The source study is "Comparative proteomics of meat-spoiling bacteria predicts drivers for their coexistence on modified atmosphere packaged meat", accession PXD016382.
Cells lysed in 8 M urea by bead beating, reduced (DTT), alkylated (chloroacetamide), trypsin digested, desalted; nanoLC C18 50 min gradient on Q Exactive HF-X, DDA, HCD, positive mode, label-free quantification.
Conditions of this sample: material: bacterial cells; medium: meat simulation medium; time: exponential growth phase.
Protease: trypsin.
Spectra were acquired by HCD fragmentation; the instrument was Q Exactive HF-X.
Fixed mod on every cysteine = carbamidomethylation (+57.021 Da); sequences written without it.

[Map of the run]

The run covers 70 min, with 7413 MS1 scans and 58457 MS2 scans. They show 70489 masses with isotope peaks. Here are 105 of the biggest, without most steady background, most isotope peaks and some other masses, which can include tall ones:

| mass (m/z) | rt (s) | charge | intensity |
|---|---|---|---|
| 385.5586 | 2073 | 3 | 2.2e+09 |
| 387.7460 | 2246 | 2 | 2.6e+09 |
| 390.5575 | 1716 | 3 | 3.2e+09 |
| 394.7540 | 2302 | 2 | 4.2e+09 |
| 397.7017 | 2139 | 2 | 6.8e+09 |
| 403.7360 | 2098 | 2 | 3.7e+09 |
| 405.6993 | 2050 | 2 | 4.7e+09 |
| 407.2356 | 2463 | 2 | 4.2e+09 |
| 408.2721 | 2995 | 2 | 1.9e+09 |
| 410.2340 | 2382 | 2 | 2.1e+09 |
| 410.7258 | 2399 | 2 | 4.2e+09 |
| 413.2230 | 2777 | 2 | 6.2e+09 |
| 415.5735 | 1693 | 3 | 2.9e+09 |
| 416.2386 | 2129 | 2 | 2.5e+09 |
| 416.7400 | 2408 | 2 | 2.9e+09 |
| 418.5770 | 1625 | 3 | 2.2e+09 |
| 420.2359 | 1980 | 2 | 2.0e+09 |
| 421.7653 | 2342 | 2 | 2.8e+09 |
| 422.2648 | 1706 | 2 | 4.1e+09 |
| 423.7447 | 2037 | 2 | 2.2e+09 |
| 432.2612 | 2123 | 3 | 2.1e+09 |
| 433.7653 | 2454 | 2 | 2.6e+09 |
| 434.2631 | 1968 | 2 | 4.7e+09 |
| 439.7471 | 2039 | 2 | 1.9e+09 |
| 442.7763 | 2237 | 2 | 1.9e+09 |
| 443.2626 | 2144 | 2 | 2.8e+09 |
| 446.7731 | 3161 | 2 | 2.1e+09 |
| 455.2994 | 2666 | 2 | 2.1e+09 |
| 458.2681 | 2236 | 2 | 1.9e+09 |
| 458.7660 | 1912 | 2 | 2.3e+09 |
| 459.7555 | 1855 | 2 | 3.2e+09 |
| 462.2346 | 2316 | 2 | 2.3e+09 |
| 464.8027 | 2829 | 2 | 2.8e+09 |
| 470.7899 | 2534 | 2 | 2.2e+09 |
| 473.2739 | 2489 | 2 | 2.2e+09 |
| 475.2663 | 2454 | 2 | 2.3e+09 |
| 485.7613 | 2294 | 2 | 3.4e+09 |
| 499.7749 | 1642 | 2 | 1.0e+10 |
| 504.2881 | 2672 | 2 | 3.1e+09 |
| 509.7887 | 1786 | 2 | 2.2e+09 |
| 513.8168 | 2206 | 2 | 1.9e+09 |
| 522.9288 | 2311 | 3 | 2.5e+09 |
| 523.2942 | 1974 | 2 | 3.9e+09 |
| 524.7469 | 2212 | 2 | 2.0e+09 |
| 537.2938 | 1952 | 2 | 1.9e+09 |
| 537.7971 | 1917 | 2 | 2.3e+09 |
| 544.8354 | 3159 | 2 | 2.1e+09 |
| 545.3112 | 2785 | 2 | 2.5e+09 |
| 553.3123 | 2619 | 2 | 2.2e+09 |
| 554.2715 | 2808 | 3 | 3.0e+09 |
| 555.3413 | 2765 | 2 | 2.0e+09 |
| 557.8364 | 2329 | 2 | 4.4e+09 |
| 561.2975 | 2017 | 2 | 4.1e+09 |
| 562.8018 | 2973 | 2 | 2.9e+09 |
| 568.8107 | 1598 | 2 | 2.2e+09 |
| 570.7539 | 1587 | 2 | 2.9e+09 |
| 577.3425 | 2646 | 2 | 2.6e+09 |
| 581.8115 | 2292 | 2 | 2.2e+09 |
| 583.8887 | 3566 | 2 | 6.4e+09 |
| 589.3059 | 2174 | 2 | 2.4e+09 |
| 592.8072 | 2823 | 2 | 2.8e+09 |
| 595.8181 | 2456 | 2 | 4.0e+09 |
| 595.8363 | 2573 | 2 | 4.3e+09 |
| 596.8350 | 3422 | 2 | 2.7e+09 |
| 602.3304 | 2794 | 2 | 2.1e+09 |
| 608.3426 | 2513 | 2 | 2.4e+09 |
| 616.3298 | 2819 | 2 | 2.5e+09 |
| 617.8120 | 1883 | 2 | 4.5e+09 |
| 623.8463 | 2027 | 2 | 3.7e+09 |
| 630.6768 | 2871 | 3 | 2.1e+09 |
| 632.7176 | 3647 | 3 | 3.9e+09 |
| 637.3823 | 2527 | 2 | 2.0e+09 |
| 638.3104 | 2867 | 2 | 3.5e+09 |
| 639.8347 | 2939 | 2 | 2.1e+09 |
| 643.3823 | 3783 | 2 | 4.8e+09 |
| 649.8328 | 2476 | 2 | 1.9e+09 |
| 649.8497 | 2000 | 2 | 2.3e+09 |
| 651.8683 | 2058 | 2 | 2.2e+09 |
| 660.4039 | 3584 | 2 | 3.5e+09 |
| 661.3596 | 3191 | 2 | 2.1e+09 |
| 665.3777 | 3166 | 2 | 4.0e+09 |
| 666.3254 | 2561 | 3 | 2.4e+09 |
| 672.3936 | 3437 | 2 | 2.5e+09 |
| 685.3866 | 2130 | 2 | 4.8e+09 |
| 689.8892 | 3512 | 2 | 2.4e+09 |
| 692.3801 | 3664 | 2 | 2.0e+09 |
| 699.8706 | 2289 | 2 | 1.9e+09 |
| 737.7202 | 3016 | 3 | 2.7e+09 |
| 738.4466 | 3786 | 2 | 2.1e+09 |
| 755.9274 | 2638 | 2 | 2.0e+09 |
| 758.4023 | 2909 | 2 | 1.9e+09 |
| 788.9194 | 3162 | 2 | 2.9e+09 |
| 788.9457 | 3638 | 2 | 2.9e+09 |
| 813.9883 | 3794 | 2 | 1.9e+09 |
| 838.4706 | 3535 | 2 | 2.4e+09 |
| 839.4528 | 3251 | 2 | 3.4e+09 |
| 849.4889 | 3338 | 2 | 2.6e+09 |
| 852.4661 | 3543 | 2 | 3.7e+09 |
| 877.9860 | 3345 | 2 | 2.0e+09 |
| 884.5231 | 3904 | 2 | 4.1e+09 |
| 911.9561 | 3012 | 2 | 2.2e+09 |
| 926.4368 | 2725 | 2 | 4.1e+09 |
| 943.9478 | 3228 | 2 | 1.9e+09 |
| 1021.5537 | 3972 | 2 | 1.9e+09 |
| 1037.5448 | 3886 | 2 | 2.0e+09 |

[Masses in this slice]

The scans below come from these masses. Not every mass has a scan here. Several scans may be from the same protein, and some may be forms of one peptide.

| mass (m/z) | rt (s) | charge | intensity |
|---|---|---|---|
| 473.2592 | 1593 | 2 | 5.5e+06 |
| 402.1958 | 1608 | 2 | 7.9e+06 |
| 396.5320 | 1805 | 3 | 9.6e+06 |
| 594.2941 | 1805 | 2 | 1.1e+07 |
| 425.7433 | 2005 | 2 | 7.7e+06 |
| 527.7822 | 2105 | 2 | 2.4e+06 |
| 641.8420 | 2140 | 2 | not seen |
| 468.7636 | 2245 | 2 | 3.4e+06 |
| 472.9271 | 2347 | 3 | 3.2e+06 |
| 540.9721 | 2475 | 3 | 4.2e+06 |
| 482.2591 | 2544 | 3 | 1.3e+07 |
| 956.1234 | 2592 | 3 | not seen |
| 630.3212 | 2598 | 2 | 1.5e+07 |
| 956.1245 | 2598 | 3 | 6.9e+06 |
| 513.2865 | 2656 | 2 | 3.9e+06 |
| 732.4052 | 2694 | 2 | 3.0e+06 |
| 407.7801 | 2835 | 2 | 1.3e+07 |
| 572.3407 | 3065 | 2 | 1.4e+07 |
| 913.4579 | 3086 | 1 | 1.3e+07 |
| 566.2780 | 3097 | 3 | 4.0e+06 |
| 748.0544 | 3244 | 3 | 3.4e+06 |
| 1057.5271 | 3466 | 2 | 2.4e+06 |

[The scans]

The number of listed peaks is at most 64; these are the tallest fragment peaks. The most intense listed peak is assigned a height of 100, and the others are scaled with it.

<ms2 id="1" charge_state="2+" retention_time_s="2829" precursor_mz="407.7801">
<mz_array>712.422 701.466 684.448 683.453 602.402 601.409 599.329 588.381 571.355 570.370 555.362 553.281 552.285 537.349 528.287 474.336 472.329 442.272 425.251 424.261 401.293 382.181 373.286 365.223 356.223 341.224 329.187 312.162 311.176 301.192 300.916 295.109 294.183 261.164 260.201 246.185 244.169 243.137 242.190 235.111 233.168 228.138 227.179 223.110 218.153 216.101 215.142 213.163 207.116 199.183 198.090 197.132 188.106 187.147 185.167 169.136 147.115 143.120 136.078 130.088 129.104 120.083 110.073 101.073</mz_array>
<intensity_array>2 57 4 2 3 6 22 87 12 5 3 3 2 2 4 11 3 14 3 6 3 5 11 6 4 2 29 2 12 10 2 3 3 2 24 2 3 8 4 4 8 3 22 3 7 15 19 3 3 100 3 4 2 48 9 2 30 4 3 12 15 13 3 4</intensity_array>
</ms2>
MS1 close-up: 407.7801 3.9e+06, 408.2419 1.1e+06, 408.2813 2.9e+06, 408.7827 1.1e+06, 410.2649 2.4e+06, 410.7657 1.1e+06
Best hit: LLNTLLK [confident, 99%]
Source protein: 23S rRNA (Uracil(1939)-C(5))-methyltransferase RlmD (CNY62_10250, A0A1D2LG05)
Peaks accounted for: 199.183 a2+, 588.381 y5+, 701.466 y6+, 187.147 internal TL-CO, 147.115 y1+, 329.187 internal LNT, 260.201 y2+, 227.179 b2+, 215.142 internal TL, 216.101 internal NT, 129.104 y1-H2O+, 442.272 b4+, 311.176 internal LNT-H2O, 571.355 y5-NH3+, 130.088 y1-NH3+, 474.336 y4+, 373.286 y3+, 424.261 b4-H2O+, 570.370 y5-H2O+, 197.132 internal TL-H2O, 242.190 y2-H2O+, 228.138 internal LN, 555.362 b5+, 198.090 internal NT-H2O, 188.106 internal NT-CO, 537.349 b5-H2O+, 683.453 y6-H2O+, 341.224 b3+

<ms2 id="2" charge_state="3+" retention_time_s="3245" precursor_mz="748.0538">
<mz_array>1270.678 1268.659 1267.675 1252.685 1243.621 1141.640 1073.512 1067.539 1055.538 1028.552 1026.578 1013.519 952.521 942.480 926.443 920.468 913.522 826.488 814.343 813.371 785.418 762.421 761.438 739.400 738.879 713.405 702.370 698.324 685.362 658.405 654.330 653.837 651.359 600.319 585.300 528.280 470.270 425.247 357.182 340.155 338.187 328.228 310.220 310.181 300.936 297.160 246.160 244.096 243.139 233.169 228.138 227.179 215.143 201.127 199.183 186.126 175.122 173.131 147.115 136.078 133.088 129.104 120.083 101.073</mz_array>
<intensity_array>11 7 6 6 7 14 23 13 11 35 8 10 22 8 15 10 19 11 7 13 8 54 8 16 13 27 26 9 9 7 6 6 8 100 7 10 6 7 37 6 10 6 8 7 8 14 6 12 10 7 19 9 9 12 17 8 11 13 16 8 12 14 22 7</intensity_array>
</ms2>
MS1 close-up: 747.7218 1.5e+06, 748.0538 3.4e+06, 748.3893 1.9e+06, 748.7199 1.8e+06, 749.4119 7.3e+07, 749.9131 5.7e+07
Best hit: KNAGMTVPAQGLFLDCVEYK selected as M+1 [probable, 90%]
Source protein: tRNA pseudouridine synthase A (truA, A0A1D2L4Q8)
Peaks accounted for: 702.370 b7+, 1073.512 y8+, 120.083 imm. F, 147.115 y1+, 926.443 y7+, 129.104 y1-H2O+, 297.160 b3-NH3+, 1055.538 b11+, 528.280 b11++, 698.324 y5+, 136.078 imm. Y, 1243.621 y10+, 101.073 imm. Q, 310.181 y2+

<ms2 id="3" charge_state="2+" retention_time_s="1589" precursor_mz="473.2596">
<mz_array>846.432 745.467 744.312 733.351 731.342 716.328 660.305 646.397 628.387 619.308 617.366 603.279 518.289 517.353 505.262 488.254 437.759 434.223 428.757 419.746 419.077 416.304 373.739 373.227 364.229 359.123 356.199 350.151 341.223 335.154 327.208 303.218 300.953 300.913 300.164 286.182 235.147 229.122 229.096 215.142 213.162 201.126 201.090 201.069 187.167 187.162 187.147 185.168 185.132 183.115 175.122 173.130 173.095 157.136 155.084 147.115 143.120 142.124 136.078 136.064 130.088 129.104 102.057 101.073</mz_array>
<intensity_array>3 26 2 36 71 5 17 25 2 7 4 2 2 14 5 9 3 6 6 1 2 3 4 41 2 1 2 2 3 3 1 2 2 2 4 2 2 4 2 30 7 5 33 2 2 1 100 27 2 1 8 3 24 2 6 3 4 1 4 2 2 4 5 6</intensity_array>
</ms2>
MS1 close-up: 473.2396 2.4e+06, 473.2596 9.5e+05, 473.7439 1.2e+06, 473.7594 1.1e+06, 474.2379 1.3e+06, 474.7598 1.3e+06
Best hit: VINNAVCR [confident, 99%]
Source protein: N-acetylmuramoyl-L-alanine amidase (CNY62_01425, A0A1D2L711)
Peaks accounted for: 733.351 y6+, 185.168 a2+, 175.122 y1+, 213.162 b2+, 619.308 y5+, 434.223 y3+, 716.328 y6-NH3+, 505.262 y4+, 335.154 y2+, 846.432 y7+, 327.208 b3+

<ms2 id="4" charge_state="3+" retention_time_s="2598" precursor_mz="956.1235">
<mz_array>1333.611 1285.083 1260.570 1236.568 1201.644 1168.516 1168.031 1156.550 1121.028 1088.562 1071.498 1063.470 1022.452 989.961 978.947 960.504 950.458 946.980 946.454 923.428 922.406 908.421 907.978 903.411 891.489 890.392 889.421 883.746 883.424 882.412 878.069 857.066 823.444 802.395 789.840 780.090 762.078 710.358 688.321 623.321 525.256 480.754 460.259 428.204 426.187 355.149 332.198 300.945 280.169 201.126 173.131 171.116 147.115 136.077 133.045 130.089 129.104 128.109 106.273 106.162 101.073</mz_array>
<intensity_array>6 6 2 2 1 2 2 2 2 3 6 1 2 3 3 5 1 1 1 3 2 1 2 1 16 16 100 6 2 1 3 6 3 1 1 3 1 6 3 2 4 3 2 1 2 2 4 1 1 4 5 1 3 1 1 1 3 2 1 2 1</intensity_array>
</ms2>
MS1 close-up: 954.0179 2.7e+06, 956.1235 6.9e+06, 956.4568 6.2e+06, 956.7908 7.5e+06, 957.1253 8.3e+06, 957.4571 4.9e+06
Best hit: VTPPCAVYSQCGGCQLQHLSYQGQK [confident, 99%]
Source protein: 23S rRNA (Uracil(1939)-C(5))-methyltransferase RlmD (CNY62_10250, A0A1D2LG05)
Peaks accounted for: 889.421 y23+++, 1285.083 y22++, 1333.611 y23++, 1071.498 y18++, 857.066 y22+++, 710.358 y6+, 173.131 a2+, 960.504 y8+, 332.198 y3+, 201.126 b2+, 525.256 internal PPCAV, 989.961 y17++, 823.444 y7+, 688.321 internal PPCAVY, 147.115 y1+, 1088.562 y9+, 129.104 y1-H2O+, 480.754 y8++, 1121.028 y19++, 426.187 internal PPCA, 460.259 y4+, 355.149 internal PPC, 623.321 y5+, 1156.550 y20++, 1236.568 y21++, 1022.452 b18++, 950.458 precursor-NH3+++, 1201.644 y10+, 882.412 y15++, 280.169 b3-H2O+, 428.204 internal PCAV, 802.395 y14++, 101.073 imm. Q, 946.454 y16++, 130.089 y1-NH3+, 136.077 imm. Y, 133.045 imm. C(cam)

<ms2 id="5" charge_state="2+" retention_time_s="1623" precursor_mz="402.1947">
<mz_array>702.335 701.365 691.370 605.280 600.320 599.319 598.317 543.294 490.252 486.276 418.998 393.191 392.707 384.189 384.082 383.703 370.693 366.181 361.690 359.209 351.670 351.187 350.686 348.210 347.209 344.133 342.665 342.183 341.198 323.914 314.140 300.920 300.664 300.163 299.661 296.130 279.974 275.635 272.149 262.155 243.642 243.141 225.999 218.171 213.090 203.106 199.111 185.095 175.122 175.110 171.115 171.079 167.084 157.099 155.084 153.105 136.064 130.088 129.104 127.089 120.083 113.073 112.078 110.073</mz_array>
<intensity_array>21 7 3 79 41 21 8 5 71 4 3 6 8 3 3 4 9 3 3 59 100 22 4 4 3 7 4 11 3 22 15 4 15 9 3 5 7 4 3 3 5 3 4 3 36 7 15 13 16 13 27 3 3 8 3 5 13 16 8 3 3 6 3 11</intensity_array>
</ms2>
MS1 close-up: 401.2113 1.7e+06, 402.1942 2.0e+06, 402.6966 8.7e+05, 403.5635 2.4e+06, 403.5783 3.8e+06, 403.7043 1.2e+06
Best hit: TPDMPSR [confident, 99%]
Source protein: 23S rRNA (Uracil(1939)-C(5))-methyltransferase RlmD (CNY62_10250, A0A1D2LG05)
Peaks accounted for: 351.670 y6++, 605.280 y5+, 490.252 y4+, 359.209 y3+, 213.090 internal PD, 171.115 a2+, 702.335 y6+, 175.122 y1+, 314.140 b3+, 199.111 b2+, 185.095 internal PS, 342.183 y3-NH3+, 157.099 internal PS-CO, 344.133 internal PDM, 393.191 precursor-H2O++, 296.130 b3-H2O+, 342.665 y6-H2O++, 262.155 y2+, 167.084 internal PS-H2O, 341.198 y3-H2O+

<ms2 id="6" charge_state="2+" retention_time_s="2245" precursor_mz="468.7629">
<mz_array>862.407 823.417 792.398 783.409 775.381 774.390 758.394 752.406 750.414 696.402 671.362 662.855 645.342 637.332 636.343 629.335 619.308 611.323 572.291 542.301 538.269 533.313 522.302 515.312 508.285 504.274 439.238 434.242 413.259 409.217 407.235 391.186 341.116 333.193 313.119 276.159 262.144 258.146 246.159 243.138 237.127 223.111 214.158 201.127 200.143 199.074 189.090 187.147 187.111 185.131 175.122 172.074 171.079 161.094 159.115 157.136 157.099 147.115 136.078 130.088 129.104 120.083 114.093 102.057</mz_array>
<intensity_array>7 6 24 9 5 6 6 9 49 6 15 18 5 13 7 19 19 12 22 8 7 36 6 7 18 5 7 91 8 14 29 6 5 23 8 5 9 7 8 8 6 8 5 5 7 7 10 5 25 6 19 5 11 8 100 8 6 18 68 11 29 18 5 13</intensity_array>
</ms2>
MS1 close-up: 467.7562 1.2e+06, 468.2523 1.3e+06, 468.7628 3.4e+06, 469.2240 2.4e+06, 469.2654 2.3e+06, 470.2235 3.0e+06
Best hit: SVLETPYK [confident, 99%]
Source protein: YihY/virulence factor BrkB family protein (CNY62_08730, A0A1D2LE96)
Peaks accounted for: 159.115 a2+, 136.078 imm. Y, 750.414 y6+, 407.235 y3+, 129.104 y1-H2O+, 187.111 b2+, 147.115 y1+, 508.285 y4+, 637.332 y5+, 102.057 imm. E, 130.088 y1-NH3+

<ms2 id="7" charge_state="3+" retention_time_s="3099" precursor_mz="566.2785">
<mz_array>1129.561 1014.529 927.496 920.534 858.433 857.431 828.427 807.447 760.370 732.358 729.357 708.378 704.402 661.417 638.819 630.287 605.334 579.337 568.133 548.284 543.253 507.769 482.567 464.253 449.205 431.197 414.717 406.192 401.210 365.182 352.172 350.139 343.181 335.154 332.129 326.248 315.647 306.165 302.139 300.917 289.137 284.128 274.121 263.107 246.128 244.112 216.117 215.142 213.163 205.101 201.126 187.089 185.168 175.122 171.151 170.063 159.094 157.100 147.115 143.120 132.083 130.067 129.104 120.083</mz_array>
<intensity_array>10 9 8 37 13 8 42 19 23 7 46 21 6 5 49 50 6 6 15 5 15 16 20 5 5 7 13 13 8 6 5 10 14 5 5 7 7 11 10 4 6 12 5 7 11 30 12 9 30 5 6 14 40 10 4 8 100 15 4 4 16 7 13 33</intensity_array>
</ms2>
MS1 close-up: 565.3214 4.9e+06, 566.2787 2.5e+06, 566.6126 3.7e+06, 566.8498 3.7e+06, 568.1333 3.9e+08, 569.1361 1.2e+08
Best hit: unknown

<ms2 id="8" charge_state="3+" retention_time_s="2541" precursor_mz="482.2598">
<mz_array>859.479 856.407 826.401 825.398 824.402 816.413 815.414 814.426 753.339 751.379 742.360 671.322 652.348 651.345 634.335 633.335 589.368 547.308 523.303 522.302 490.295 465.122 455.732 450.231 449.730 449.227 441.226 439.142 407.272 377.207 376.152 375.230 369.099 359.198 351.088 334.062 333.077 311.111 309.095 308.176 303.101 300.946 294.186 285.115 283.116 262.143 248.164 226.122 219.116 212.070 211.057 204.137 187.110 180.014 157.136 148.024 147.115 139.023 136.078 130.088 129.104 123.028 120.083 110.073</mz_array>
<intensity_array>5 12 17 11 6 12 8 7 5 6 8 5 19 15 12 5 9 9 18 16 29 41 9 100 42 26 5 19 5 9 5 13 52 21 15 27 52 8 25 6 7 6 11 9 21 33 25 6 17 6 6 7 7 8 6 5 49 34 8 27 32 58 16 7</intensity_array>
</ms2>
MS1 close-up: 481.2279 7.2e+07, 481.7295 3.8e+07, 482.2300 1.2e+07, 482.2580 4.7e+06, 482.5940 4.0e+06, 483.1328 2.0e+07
Best hit: LGHFTDANVLETK [confident, 99%]
Source protein: 23S rRNA (Uracil(1939)-C(5))-methyltransferase RlmD (CNY62_10250, A0A1D2LG05)
Peaks accounted for: 147.115 y1+, 129.104 y1-H2O+, 490.295 y4+, 130.088 y1-NH3+, 248.164 y2+, 359.198 y3-H2O+, 120.083 imm. F, 856.407 b8+, 377.207 y3+, 589.368 y5+, 742.360 b7+, 110.073 imm. H, 308.176 b3+, 671.322 b6+

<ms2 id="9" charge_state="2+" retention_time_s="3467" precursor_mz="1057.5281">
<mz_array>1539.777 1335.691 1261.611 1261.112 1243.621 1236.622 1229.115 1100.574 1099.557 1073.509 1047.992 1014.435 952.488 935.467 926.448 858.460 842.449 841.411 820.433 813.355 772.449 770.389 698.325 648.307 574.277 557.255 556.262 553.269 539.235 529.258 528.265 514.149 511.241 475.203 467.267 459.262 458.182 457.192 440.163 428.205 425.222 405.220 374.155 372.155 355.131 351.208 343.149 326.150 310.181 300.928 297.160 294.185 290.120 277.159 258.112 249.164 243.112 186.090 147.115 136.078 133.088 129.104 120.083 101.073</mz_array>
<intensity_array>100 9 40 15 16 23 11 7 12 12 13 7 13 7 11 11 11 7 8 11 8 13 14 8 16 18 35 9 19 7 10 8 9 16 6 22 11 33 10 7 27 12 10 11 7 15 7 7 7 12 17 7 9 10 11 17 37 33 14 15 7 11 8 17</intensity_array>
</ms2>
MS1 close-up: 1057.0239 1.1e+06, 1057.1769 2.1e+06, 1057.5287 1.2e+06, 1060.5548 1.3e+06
Best hit: NAGMTVPAQGLFLDCVEYK selected as M+1 [confident, 99%]
Source protein: tRNA pseudouridine synthase A (truA, A0A1D2L4Q8)
Peaks accounted for: 1539.777 y13+, 243.112 b3+, 556.262 b6-H2O+, 457.192 b5-H2O+, 186.090 b2+, 557.255 b6-NH3+, 101.073 imm. Q, 297.160 internal PAQ, 475.203 b5+, 574.277 b6+, 1243.621 y10+, 136.078 imm. Y, 147.115 y1+, 698.325 y5+, 770.389 y13++, 1073.509 y8+, 129.104 y1-H2O+, 813.355 y6+, 458.182 b5-NH3+, 926.448 y7+, 374.155 b4+, 290.120 internal GMT, 120.083 imm. F, 310.181 y2+, 467.267 internal PAQGL

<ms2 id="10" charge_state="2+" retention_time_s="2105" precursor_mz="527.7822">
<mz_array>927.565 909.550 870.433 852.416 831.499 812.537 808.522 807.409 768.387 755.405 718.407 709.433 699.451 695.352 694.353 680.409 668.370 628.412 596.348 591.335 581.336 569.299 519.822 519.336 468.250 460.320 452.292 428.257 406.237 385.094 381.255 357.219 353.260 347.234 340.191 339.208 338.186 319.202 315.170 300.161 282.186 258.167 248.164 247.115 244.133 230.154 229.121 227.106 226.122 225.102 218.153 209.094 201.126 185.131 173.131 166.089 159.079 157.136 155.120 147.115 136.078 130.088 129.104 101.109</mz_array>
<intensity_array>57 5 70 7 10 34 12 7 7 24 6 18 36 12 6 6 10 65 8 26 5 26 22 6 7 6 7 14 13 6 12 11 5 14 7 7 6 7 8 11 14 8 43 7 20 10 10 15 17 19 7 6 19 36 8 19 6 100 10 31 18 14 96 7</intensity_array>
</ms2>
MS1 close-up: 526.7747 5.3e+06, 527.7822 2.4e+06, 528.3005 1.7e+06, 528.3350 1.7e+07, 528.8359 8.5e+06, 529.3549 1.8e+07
Best hit: ALDSVYSTAK [confident, 99%]
Source protein: YihY/virulence factor BrkB family protein (CNY62_08730, A0A1D2LE96)
Peaks accounted for: 157.136 a2+, 129.104 y1-H2O+, 870.433 y8+, 185.131 b2+, 147.115 y1+, 569.299 y5+, 755.405 y7+, 201.126 y2-NH3+, 136.078 imm. Y, 130.088 y1-NH3+, 406.237 y4+, 300.161 b3+, 668.370 y6+, 101.109 imm. K, 319.202 y3+, 468.250 b5-H2O+, 218.153 y2+, 852.416 y8-H2O+
Probably mixed in: KDIAPALVTK/2 at m/z 528.33, with 244.133 b2+, 248.164 y2+, 347.234 y3+, 357.219 b3+, 428.257 b4+, 460.320 y4+, 596.348 b6+, 628.412 y6+, 699.451 y7+, 709.433 b7+, 812.537 y8+, 909.550 b9+, 927.565 y9+

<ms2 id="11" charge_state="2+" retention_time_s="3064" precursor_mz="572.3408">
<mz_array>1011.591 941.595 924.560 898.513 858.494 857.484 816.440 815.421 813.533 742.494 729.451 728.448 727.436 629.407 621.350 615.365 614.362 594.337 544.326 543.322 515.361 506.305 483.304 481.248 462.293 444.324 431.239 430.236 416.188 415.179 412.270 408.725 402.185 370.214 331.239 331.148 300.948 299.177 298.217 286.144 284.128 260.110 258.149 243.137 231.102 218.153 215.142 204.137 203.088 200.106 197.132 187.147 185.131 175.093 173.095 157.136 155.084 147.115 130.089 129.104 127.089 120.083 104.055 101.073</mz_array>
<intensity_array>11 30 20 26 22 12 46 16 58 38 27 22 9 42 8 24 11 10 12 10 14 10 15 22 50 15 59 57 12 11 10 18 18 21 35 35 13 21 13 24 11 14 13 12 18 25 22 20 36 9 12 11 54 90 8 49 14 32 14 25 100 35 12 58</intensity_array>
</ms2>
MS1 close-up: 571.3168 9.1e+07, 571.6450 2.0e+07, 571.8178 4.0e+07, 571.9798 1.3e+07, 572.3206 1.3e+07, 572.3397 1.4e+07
Best hit: AMQAINAILAK [confident, 99%]
Source protein: 23S rRNA (Uracil(1939)-C(5))-methyltransferase RlmD (CNY62_10250, A0A1D2LG05)
Peaks accounted for: 175.093 a2+, 813.533 y8+, 101.073 imm. Q, 629.407 y6+, 742.494 y7+, 203.088 b2+, 331.239 y3+, 331.148 b3+, 147.115 y1+, 941.595 y9+, 218.153 y2+, 129.104 y1-H2O+, 299.177 internal AIN, 370.214 internal AINA, 924.560 y9-NH3+, 402.185 b4+, 444.324 y4+, 130.089 y1-NH3+, 515.361 y5+, 298.217 internal AIL, 104.055 imm. M
Probably mixed in: DGLEIALPEGK/2 at m/z 571.32, with 204.137 y2+, 286.144 b3+, 430.236 y4+, 543.322 y5+, 614.362 y6+

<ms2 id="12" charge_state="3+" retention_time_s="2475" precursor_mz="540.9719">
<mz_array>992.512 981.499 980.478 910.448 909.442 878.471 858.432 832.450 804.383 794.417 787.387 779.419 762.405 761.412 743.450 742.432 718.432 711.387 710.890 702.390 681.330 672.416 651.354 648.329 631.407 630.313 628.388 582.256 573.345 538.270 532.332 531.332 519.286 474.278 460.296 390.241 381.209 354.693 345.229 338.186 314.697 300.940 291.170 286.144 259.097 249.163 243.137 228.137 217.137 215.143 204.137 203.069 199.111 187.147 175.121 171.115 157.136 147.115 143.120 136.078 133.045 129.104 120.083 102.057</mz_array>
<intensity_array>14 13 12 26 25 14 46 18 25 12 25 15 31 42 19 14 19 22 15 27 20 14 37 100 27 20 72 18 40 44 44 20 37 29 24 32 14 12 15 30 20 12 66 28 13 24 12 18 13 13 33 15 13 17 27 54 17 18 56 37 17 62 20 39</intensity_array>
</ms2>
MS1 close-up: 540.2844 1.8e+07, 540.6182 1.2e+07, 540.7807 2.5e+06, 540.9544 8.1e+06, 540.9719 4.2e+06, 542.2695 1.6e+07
Best hit: RIVYVSCNPATLAR selected as M+1 [confident, 99%]
Source protein: 23S rRNA (Uracil(1939)-C(5))-methyltransferase RlmD (CNY62_10250, A0A1D2LG05)
Peaks accounted for: 628.388 y6+, 532.332 b4+, 136.078 imm. Y, 631.407 b5+, 175.121 y1+, 460.296 y4+, 314.697 y6++, 531.332 y5+, 718.432 b6+, 133.045 imm. C(cam), 992.512 b8+, 878.471 b7+, 742.432 y7+

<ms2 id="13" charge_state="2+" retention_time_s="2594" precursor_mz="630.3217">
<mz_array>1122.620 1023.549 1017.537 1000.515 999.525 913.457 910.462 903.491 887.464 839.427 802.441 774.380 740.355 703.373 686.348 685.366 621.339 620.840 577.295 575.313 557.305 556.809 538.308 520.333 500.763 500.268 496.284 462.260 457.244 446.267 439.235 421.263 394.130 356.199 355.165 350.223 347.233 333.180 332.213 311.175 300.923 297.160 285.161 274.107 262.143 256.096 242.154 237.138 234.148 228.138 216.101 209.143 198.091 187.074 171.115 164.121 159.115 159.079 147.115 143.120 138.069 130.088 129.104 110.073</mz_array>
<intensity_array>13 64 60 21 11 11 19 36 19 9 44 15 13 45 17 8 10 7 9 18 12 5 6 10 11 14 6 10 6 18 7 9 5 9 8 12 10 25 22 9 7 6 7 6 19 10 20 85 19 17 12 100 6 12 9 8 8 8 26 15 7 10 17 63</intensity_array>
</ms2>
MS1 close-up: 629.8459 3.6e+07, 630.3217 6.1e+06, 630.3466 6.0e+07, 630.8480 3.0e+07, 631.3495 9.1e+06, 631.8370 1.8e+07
Best hit: GESVIYDSYVK [probable, 90%]
Source protein: N-acetylmuramoyl-L-alanine amidase (CNY62_01425, A0A1D2L711)
Peaks accounted for: 147.115 y1+, 887.464 y7+, 129.104 y1-H2O+, 774.380 y6+, 187.074 b2+, 130.088 y1-NH3+, 256.096 b3-H2O+, 159.079 a2+, 355.165 b4-H2O+, 496.284 y4+, 274.107 b3+
Probably mixed in: HVLAVYDDLSK/2 at m/z 630.35, with 234.148 y2+, 237.138 b2+, 347.233 y3+, 350.223 b3+, 421.263 b4+, 462.260 y4+, 520.333 b5+, 577.295 y5+, 740.355 y6+, 839.427 y7+, 910.462 y8+, 913.457 b8+, 1023.549 y9+, 1122.620 y10+

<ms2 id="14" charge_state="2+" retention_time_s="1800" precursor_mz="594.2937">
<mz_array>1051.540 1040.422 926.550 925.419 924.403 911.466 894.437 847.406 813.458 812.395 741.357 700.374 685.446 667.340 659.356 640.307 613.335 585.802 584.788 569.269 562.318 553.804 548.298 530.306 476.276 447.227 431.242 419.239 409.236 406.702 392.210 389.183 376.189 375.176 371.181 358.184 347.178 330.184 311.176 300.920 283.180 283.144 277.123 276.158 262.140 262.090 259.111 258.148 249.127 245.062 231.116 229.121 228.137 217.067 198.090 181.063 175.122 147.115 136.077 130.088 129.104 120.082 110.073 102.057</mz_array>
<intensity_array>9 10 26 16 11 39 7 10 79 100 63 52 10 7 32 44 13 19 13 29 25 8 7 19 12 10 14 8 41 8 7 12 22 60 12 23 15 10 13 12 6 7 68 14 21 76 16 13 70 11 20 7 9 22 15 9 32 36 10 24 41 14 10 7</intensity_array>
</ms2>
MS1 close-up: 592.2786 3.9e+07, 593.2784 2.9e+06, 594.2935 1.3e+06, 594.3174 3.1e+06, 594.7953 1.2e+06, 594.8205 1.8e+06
Best hit: EFVATACPHR [confident, 99%]
Source protein: a variant or close relative of N-acetylmuramoyl-L-alanine amidase (CNY62_01425, A0A1D2L711)
Peaks accounted for: 812.395 y7+, 249.127 a2+, 277.123 b2+, 741.357 y6+, 640.307 y5+, 409.236 y3+, 911.466 y8+, 175.122 y1+, 569.269 y4+, 358.184 b3-H2O+, 376.189 b3+, 259.111 b2-H2O+, 120.082 imm. F, 371.181 y6++, 110.073 imm. H, 447.227 b4+, 406.702 y7++, 894.437 y8-NH3+, 102.057 a1+, 392.210 y3-NH3+

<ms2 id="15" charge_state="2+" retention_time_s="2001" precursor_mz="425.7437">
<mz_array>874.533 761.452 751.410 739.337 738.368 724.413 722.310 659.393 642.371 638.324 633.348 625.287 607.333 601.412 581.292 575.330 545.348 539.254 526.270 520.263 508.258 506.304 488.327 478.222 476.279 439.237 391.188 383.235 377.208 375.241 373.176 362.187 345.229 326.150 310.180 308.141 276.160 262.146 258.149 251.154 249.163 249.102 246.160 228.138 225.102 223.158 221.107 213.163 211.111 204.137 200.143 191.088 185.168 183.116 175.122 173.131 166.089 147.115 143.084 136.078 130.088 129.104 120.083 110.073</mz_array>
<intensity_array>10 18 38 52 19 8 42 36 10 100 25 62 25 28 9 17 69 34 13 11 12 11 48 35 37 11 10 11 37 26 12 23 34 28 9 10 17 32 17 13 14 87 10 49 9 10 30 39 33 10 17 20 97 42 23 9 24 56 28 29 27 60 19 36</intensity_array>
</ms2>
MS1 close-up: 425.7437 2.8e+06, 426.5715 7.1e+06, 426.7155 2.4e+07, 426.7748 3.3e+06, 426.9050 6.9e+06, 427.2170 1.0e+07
Best hit: VLVDGGYK [probable, 85%]
Source protein: 23S rRNA (Uracil(1939)-C(5))-methyltransferase RlmD (CNY62_10250, A0A1D2LG05)
Peaks accounted for: 638.324 y6+, 185.168 a2+, 129.104 y1-H2O+, 147.115 y1+, 213.163 b2+, 751.410 y7+, 539.254 y5+, 136.078 imm. Y, 130.088 y1-NH3+, 310.180 y2+

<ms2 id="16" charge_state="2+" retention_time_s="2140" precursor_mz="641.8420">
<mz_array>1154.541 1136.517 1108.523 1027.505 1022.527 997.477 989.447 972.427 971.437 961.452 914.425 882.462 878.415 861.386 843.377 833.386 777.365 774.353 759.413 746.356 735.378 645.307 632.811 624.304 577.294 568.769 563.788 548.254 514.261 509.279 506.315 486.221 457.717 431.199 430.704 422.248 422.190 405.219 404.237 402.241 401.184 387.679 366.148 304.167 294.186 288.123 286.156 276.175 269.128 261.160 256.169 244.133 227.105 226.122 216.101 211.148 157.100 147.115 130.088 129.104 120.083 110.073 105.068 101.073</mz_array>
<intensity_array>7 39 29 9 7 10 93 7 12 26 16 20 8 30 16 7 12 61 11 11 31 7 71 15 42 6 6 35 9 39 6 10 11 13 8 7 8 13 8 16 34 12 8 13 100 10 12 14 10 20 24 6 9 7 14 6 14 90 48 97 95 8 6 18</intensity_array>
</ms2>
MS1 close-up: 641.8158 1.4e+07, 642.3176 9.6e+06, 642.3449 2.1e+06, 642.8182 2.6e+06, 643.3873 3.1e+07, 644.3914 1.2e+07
Best hit: GVVLHNTWDNK [confident, 99%]
Source protein: N-acetylmuramoyl-L-alanine amidase (CNY62_01425, A0A1D2L711)
Peaks accounted for: 129.104 a2+, 147.115 y1+, 130.088 y1-NH3+, 256.169 b3+, 261.160 y2+, 914.425 y7+, 157.100 b2+, 777.365 y6+, 457.717 y7++, 1027.505 y8+, 514.261 y8++, 110.073 imm. H, 1022.527 b9+, 645.307 y5-H2O+, 563.788 y9++, 244.133 y2-NH3+, 506.315 b5+
Probably mixed in: ERDFPESQFK/2 at m/z 641.82, with 286.156 b2+, 294.186 y2+, 401.184 b3+, 422.248 y3+, 509.279 y4+, 548.254 b4+, 735.378 y6+, 774.353 b6+, 861.386 b7+, 989.447 b8+, 997.477 y8+, 1136.517 b9+

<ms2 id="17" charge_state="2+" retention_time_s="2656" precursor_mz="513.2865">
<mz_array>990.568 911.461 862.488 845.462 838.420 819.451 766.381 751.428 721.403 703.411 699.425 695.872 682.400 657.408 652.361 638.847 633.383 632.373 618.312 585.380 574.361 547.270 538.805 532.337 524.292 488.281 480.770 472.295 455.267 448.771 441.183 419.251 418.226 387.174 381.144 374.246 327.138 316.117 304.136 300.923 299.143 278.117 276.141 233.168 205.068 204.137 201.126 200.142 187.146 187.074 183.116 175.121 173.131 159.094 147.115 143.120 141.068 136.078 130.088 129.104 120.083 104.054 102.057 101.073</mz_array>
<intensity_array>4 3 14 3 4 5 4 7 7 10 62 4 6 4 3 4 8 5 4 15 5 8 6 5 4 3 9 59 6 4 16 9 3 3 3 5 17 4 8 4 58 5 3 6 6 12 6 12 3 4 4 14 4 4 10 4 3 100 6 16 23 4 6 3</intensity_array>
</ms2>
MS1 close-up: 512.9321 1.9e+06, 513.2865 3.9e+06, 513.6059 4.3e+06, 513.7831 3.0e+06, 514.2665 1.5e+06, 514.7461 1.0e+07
Best hit: YYNLPISR [probable, 90%]
Source protein: N-acetylmuramoyl-L-alanine amidase (CNY62_01425, A0A1D2L711)
Peaks accounted for: 136.078 imm. Y, 699.425 y6+, 472.295 y4+, 299.143 a2+, 327.138 b2+, 441.183 b3+, 585.380 y5+, 862.488 y7+, 175.121 y1+, 682.400 y6-NH3+, 455.267 y4-NH3+, 201.126 internal IS, 278.117 internal YN, 173.131 internal IS-CO, 183.116 internal IS-H2O, 845.462 y7-NH3+
Probably mixed in: RFNEATGETLLMR/3 at m/z 513.27, with 418.226 b3+, 419.251 y3+, 532.337 y4+, 547.270 b4+, 618.312 b5+, 633.383 y5+, 819.451 y7+

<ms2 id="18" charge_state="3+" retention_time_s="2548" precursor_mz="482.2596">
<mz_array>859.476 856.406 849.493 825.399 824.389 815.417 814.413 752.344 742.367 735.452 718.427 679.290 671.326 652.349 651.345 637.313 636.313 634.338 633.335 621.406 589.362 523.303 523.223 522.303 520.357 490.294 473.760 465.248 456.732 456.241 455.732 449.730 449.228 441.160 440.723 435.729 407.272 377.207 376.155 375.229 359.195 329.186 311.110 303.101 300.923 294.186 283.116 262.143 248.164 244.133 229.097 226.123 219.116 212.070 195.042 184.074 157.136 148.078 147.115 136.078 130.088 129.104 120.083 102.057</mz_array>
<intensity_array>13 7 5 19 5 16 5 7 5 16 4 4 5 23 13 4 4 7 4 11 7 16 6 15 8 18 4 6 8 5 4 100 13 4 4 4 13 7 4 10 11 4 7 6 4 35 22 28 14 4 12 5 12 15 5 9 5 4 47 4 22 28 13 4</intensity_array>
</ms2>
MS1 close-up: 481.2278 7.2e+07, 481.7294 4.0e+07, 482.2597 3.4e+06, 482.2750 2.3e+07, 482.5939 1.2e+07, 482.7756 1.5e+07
The same precursor as scan 8 and at about the same time. Recurring here: scan 8's b6+, b7+, b8+, y1+, y2+, y3+, y4+ and y5+.
Best hit: LGHFTDANVLETK [confident, 99%]
Source protein: 23S rRNA (Uracil(1939)-C(5))-methyltransferase RlmD (CNY62_10250, A0A1D2LG05)
Peaks accounted for: 147.115 y1+, 129.104 y1-H2O+, 130.088 y1-NH3+, 490.294 y4+, 248.164 y2+, 120.083 imm. F, 359.195 y3-H2O+, 856.406 b8+, 377.207 y3+, 589.362 y5+, 671.326 b6+, 742.367 b7+, 102.057 imm. E
Probably mixed in: M(ox)YEFLDK/2 at m/z 481.23, with 262.143 y2+, 311.110 b2+, 375.229 y3+, 522.303 y4+, 651.345 y5+, 814.413 y6+

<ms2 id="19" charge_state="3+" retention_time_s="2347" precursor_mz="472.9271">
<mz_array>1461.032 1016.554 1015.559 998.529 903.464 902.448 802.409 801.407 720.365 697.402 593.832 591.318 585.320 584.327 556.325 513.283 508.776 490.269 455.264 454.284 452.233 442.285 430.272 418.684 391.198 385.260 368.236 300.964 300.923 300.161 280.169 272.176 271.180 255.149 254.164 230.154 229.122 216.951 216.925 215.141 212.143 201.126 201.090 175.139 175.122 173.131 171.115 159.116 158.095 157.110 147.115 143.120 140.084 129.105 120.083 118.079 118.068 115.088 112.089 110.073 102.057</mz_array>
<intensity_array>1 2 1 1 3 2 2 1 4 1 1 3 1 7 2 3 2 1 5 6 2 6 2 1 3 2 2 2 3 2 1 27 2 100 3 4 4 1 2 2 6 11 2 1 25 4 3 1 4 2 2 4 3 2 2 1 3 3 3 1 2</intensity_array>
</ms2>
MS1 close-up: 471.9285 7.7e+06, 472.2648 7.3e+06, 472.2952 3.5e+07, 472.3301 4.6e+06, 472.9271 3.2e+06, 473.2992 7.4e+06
Best hit: RLENALETVSER [confident, 99%]
Source protein: Sporulation initiation inhibitor protein Soj (CNY62_05855, A0A1D2KG98)
Peaks accounted for: 175.122 y1+, 584.327 b5+, 720.365 y6+, 158.095 y1-NH3+, 112.089 imm. R-NH3, 391.198 y3+, 513.283 b4+, 591.318 y5+, 556.325 a5+, 157.110 y1-H2O+, 102.057 imm. E, 697.402 b6+, 490.269 y4+

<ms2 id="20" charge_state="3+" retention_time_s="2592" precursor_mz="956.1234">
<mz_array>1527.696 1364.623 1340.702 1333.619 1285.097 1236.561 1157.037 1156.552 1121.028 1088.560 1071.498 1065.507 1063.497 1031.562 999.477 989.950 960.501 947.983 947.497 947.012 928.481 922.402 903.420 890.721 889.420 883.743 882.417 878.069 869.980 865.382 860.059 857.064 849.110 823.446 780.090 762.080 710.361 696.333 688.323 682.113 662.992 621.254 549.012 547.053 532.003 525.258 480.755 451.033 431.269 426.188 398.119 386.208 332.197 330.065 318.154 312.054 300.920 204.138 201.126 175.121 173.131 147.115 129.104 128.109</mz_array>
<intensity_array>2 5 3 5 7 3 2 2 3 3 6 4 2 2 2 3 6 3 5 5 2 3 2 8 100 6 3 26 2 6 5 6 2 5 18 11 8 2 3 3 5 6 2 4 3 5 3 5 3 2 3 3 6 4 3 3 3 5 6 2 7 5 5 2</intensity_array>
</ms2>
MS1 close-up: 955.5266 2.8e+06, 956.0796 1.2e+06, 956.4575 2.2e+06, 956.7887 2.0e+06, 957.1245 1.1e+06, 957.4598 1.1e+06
The same precursor as scan 4 and at about the same time. Shared peaks include scan 4's y18++, y19++, y20++, y21++, y22++, y22+++, y23++ and y23+++.
Best hit: VTPPCAVYSQCGGCQLQHLSYQGQK [confident, 99%]
Source protein: 23S rRNA (Uracil(1939)-C(5))-methyltransferase RlmD (CNY62_10250, A0A1D2LG05)
Peaks accounted for: 889.420 y23+++, 710.361 y6+, 1285.097 y22++, 173.131 a2+, 960.501 y8+, 857.064 y22+++, 201.126 b2+, 1071.498 y18++, 332.197 y3+, 823.446 y7+, 525.258 internal PPCAV, 1333.619 y23++, 147.115 y1+, 129.104 y1-H2O+, 882.417 y15++, 989.950 y17++, 1236.561 y21++, 480.755 y8++, 1121.028 y19++, 1088.560 y9+, 688.323 internal PPCAVY, 1156.552 y20++, 426.188 internal PPCA

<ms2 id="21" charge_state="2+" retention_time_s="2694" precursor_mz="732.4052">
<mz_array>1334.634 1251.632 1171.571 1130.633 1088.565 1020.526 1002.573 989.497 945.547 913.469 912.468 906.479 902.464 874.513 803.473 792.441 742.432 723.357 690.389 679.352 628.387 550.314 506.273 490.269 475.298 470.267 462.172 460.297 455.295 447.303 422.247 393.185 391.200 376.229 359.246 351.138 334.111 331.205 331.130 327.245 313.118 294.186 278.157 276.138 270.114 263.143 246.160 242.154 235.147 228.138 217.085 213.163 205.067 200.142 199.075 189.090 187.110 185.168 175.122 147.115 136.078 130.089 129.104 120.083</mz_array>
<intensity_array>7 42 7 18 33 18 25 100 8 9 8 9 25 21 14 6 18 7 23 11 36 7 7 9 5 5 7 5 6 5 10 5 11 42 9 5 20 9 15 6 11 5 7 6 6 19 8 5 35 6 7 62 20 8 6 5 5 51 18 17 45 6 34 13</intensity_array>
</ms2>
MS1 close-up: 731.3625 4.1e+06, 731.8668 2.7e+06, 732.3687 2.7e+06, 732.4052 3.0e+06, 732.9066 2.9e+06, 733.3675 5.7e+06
Best hit: IVYVSCNPATLAR [probable, 90%]
Source protein: 23S rRNA (Uracil(1939)-C(5))-methyltransferase RlmD (CNY62_10250, A0A1D2LG05)
Peaks accounted for: 989.497 y9+, 213.163 b2+, 185.168 a2+, 136.078 imm. Y, 1251.632 y11+, 376.229 b3+, 628.387 y6+, 235.147 internal VY-CO, 1088.565 y10+, 902.464 y8+, 263.143 internal VY, 742.432 y7+, 175.122 y1+, 359.246 y3+, 246.160 y2+, 187.110 internal VS, 475.298 b4+, 460.297 y4+, 447.303 a4+
Probably mixed in: M(ox)GEQGAAISLVTDR/2 at m/z 732.37, with 205.067 b2+, 334.111 b3+, 391.200 y3+, 462.172 b4+, 490.269 y4+, 690.389 y6+, 803.473 y7+, 874.513 y8+, 945.547 y9+, 1002.573 y10+, 1130.633 y11+

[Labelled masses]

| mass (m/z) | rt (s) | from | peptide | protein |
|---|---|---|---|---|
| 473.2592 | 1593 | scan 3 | VINNAVCR | N-acetylmuramoyl-L-alanine amidase (A0A1D2L711) |
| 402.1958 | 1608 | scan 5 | TPDMPSR | 23S rRNA (Uracil(1939)-C(5))-methyltransferase RlmD (A0A1D2LG05) |
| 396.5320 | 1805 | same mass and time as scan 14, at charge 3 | EFVATACPHR | a variant or close relative of N-acetylmuramoyl-L-alanine amidase (A0A1D2L711) |
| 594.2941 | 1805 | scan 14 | EFVATACPHR | a variant or close relative of N-acetylmuramoyl-L-alanine amidase (A0A1D2L711) |
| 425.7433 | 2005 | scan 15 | VLVDGGYK | 23S rRNA (Uracil(1939)-C(5))-methyltransferase RlmD (A0A1D2LG05) |
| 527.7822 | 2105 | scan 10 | ALDSVYSTAK | YihY/virulence factor BrkB family protein (A0A1D2LE96) |
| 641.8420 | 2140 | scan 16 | GVVLHNTWDNK | N-acetylmuramoyl-L-alanine amidase (A0A1D2L711) |
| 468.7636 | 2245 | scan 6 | SVLETPYK | YihY/virulence factor BrkB family protein (A0A1D2LE96) |
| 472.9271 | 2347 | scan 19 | RLENALETVSER | Sporulation initiation inhibitor protein Soj (A0A1D2KG98) |
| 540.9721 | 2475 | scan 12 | RIVYVSCNPATLAR selected as M+1 | 23S rRNA (Uracil(1939)-C(5))-methyltransferase RlmD (A0A1D2LG05) |
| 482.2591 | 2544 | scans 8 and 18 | LGHFTDANVLETK | 23S rRNA (Uracil(1939)-C(5))-methyltransferase RlmD (A0A1D2LG05) |
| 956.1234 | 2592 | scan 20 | VTPPCAVYSQCGGCQLQHLSYQGQK | 23S rRNA (Uracil(1939)-C(5))-methyltransferase RlmD (A0A1D2LG05) |
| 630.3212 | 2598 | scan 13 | GESVIYDSYVK | N-acetylmuramoyl-L-alanine amidase (A0A1D2L711) |
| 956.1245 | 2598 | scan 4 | VTPPCAVYSQCGGCQLQHLSYQGQK | 23S rRNA (Uracil(1939)-C(5))-methyltransferase RlmD (A0A1D2LG05) |
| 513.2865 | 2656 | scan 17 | YYNLPISR | N-acetylmuramoyl-L-alanine amidase (A0A1D2L711) |
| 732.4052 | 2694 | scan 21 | IVYVSCNPATLAR | 23S rRNA (Uracil(1939)-C(5))-methyltransferase RlmD (A0A1D2LG05) |
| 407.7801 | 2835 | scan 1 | LLNTLLK | 23S rRNA (Uracil(1939)-C(5))-methyltransferase RlmD (A0A1D2LG05) |
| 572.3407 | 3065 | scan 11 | AMQAINAILAK | 23S rRNA (Uracil(1939)-C(5))-methyltransferase RlmD (A0A1D2LG05) |
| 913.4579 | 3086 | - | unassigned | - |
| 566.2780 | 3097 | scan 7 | unassigned | - |
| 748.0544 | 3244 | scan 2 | KNAGMTVPAQGLFLDCVEYK selected as M+1 | truA |
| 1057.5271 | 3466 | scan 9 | NAGMTVPAQGLFLDCVEYK selected as M+1 | truA |

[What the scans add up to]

- Scans 1, 4, 5, 8, 11, 12, 15, 18, 20 and 21: 8 peptides of 23S rRNA (Uracil(1939)-C(5))-methyltransferase RlmD (CNY62_10250, A0A1D2LG05). These scans cover residues 73-97, 111-123, 174-184, 221-227, 396-402, 407-420 and 424-431 of its 457 residues.
- Scans 2 and 9: 2 peptides of tRNA pseudouridine synthase A (truA, A0A1D2L4Q8). These scans cover residues 227-246 of its 246 residues.
- Scans 3, 13, 14, 16 and 17: 5 peptides of N-acetylmuramoyl-L-alanine amidase (CNY62_01425, A0A1D2L711) or of its close relatives.
- Scans 6 and 10: 2 peptides of YihY/virulence factor BrkB family protein (CNY62_08730, A0A1D2LE96). These scans cover residues 109-118 and 278-285 of its 285 residues.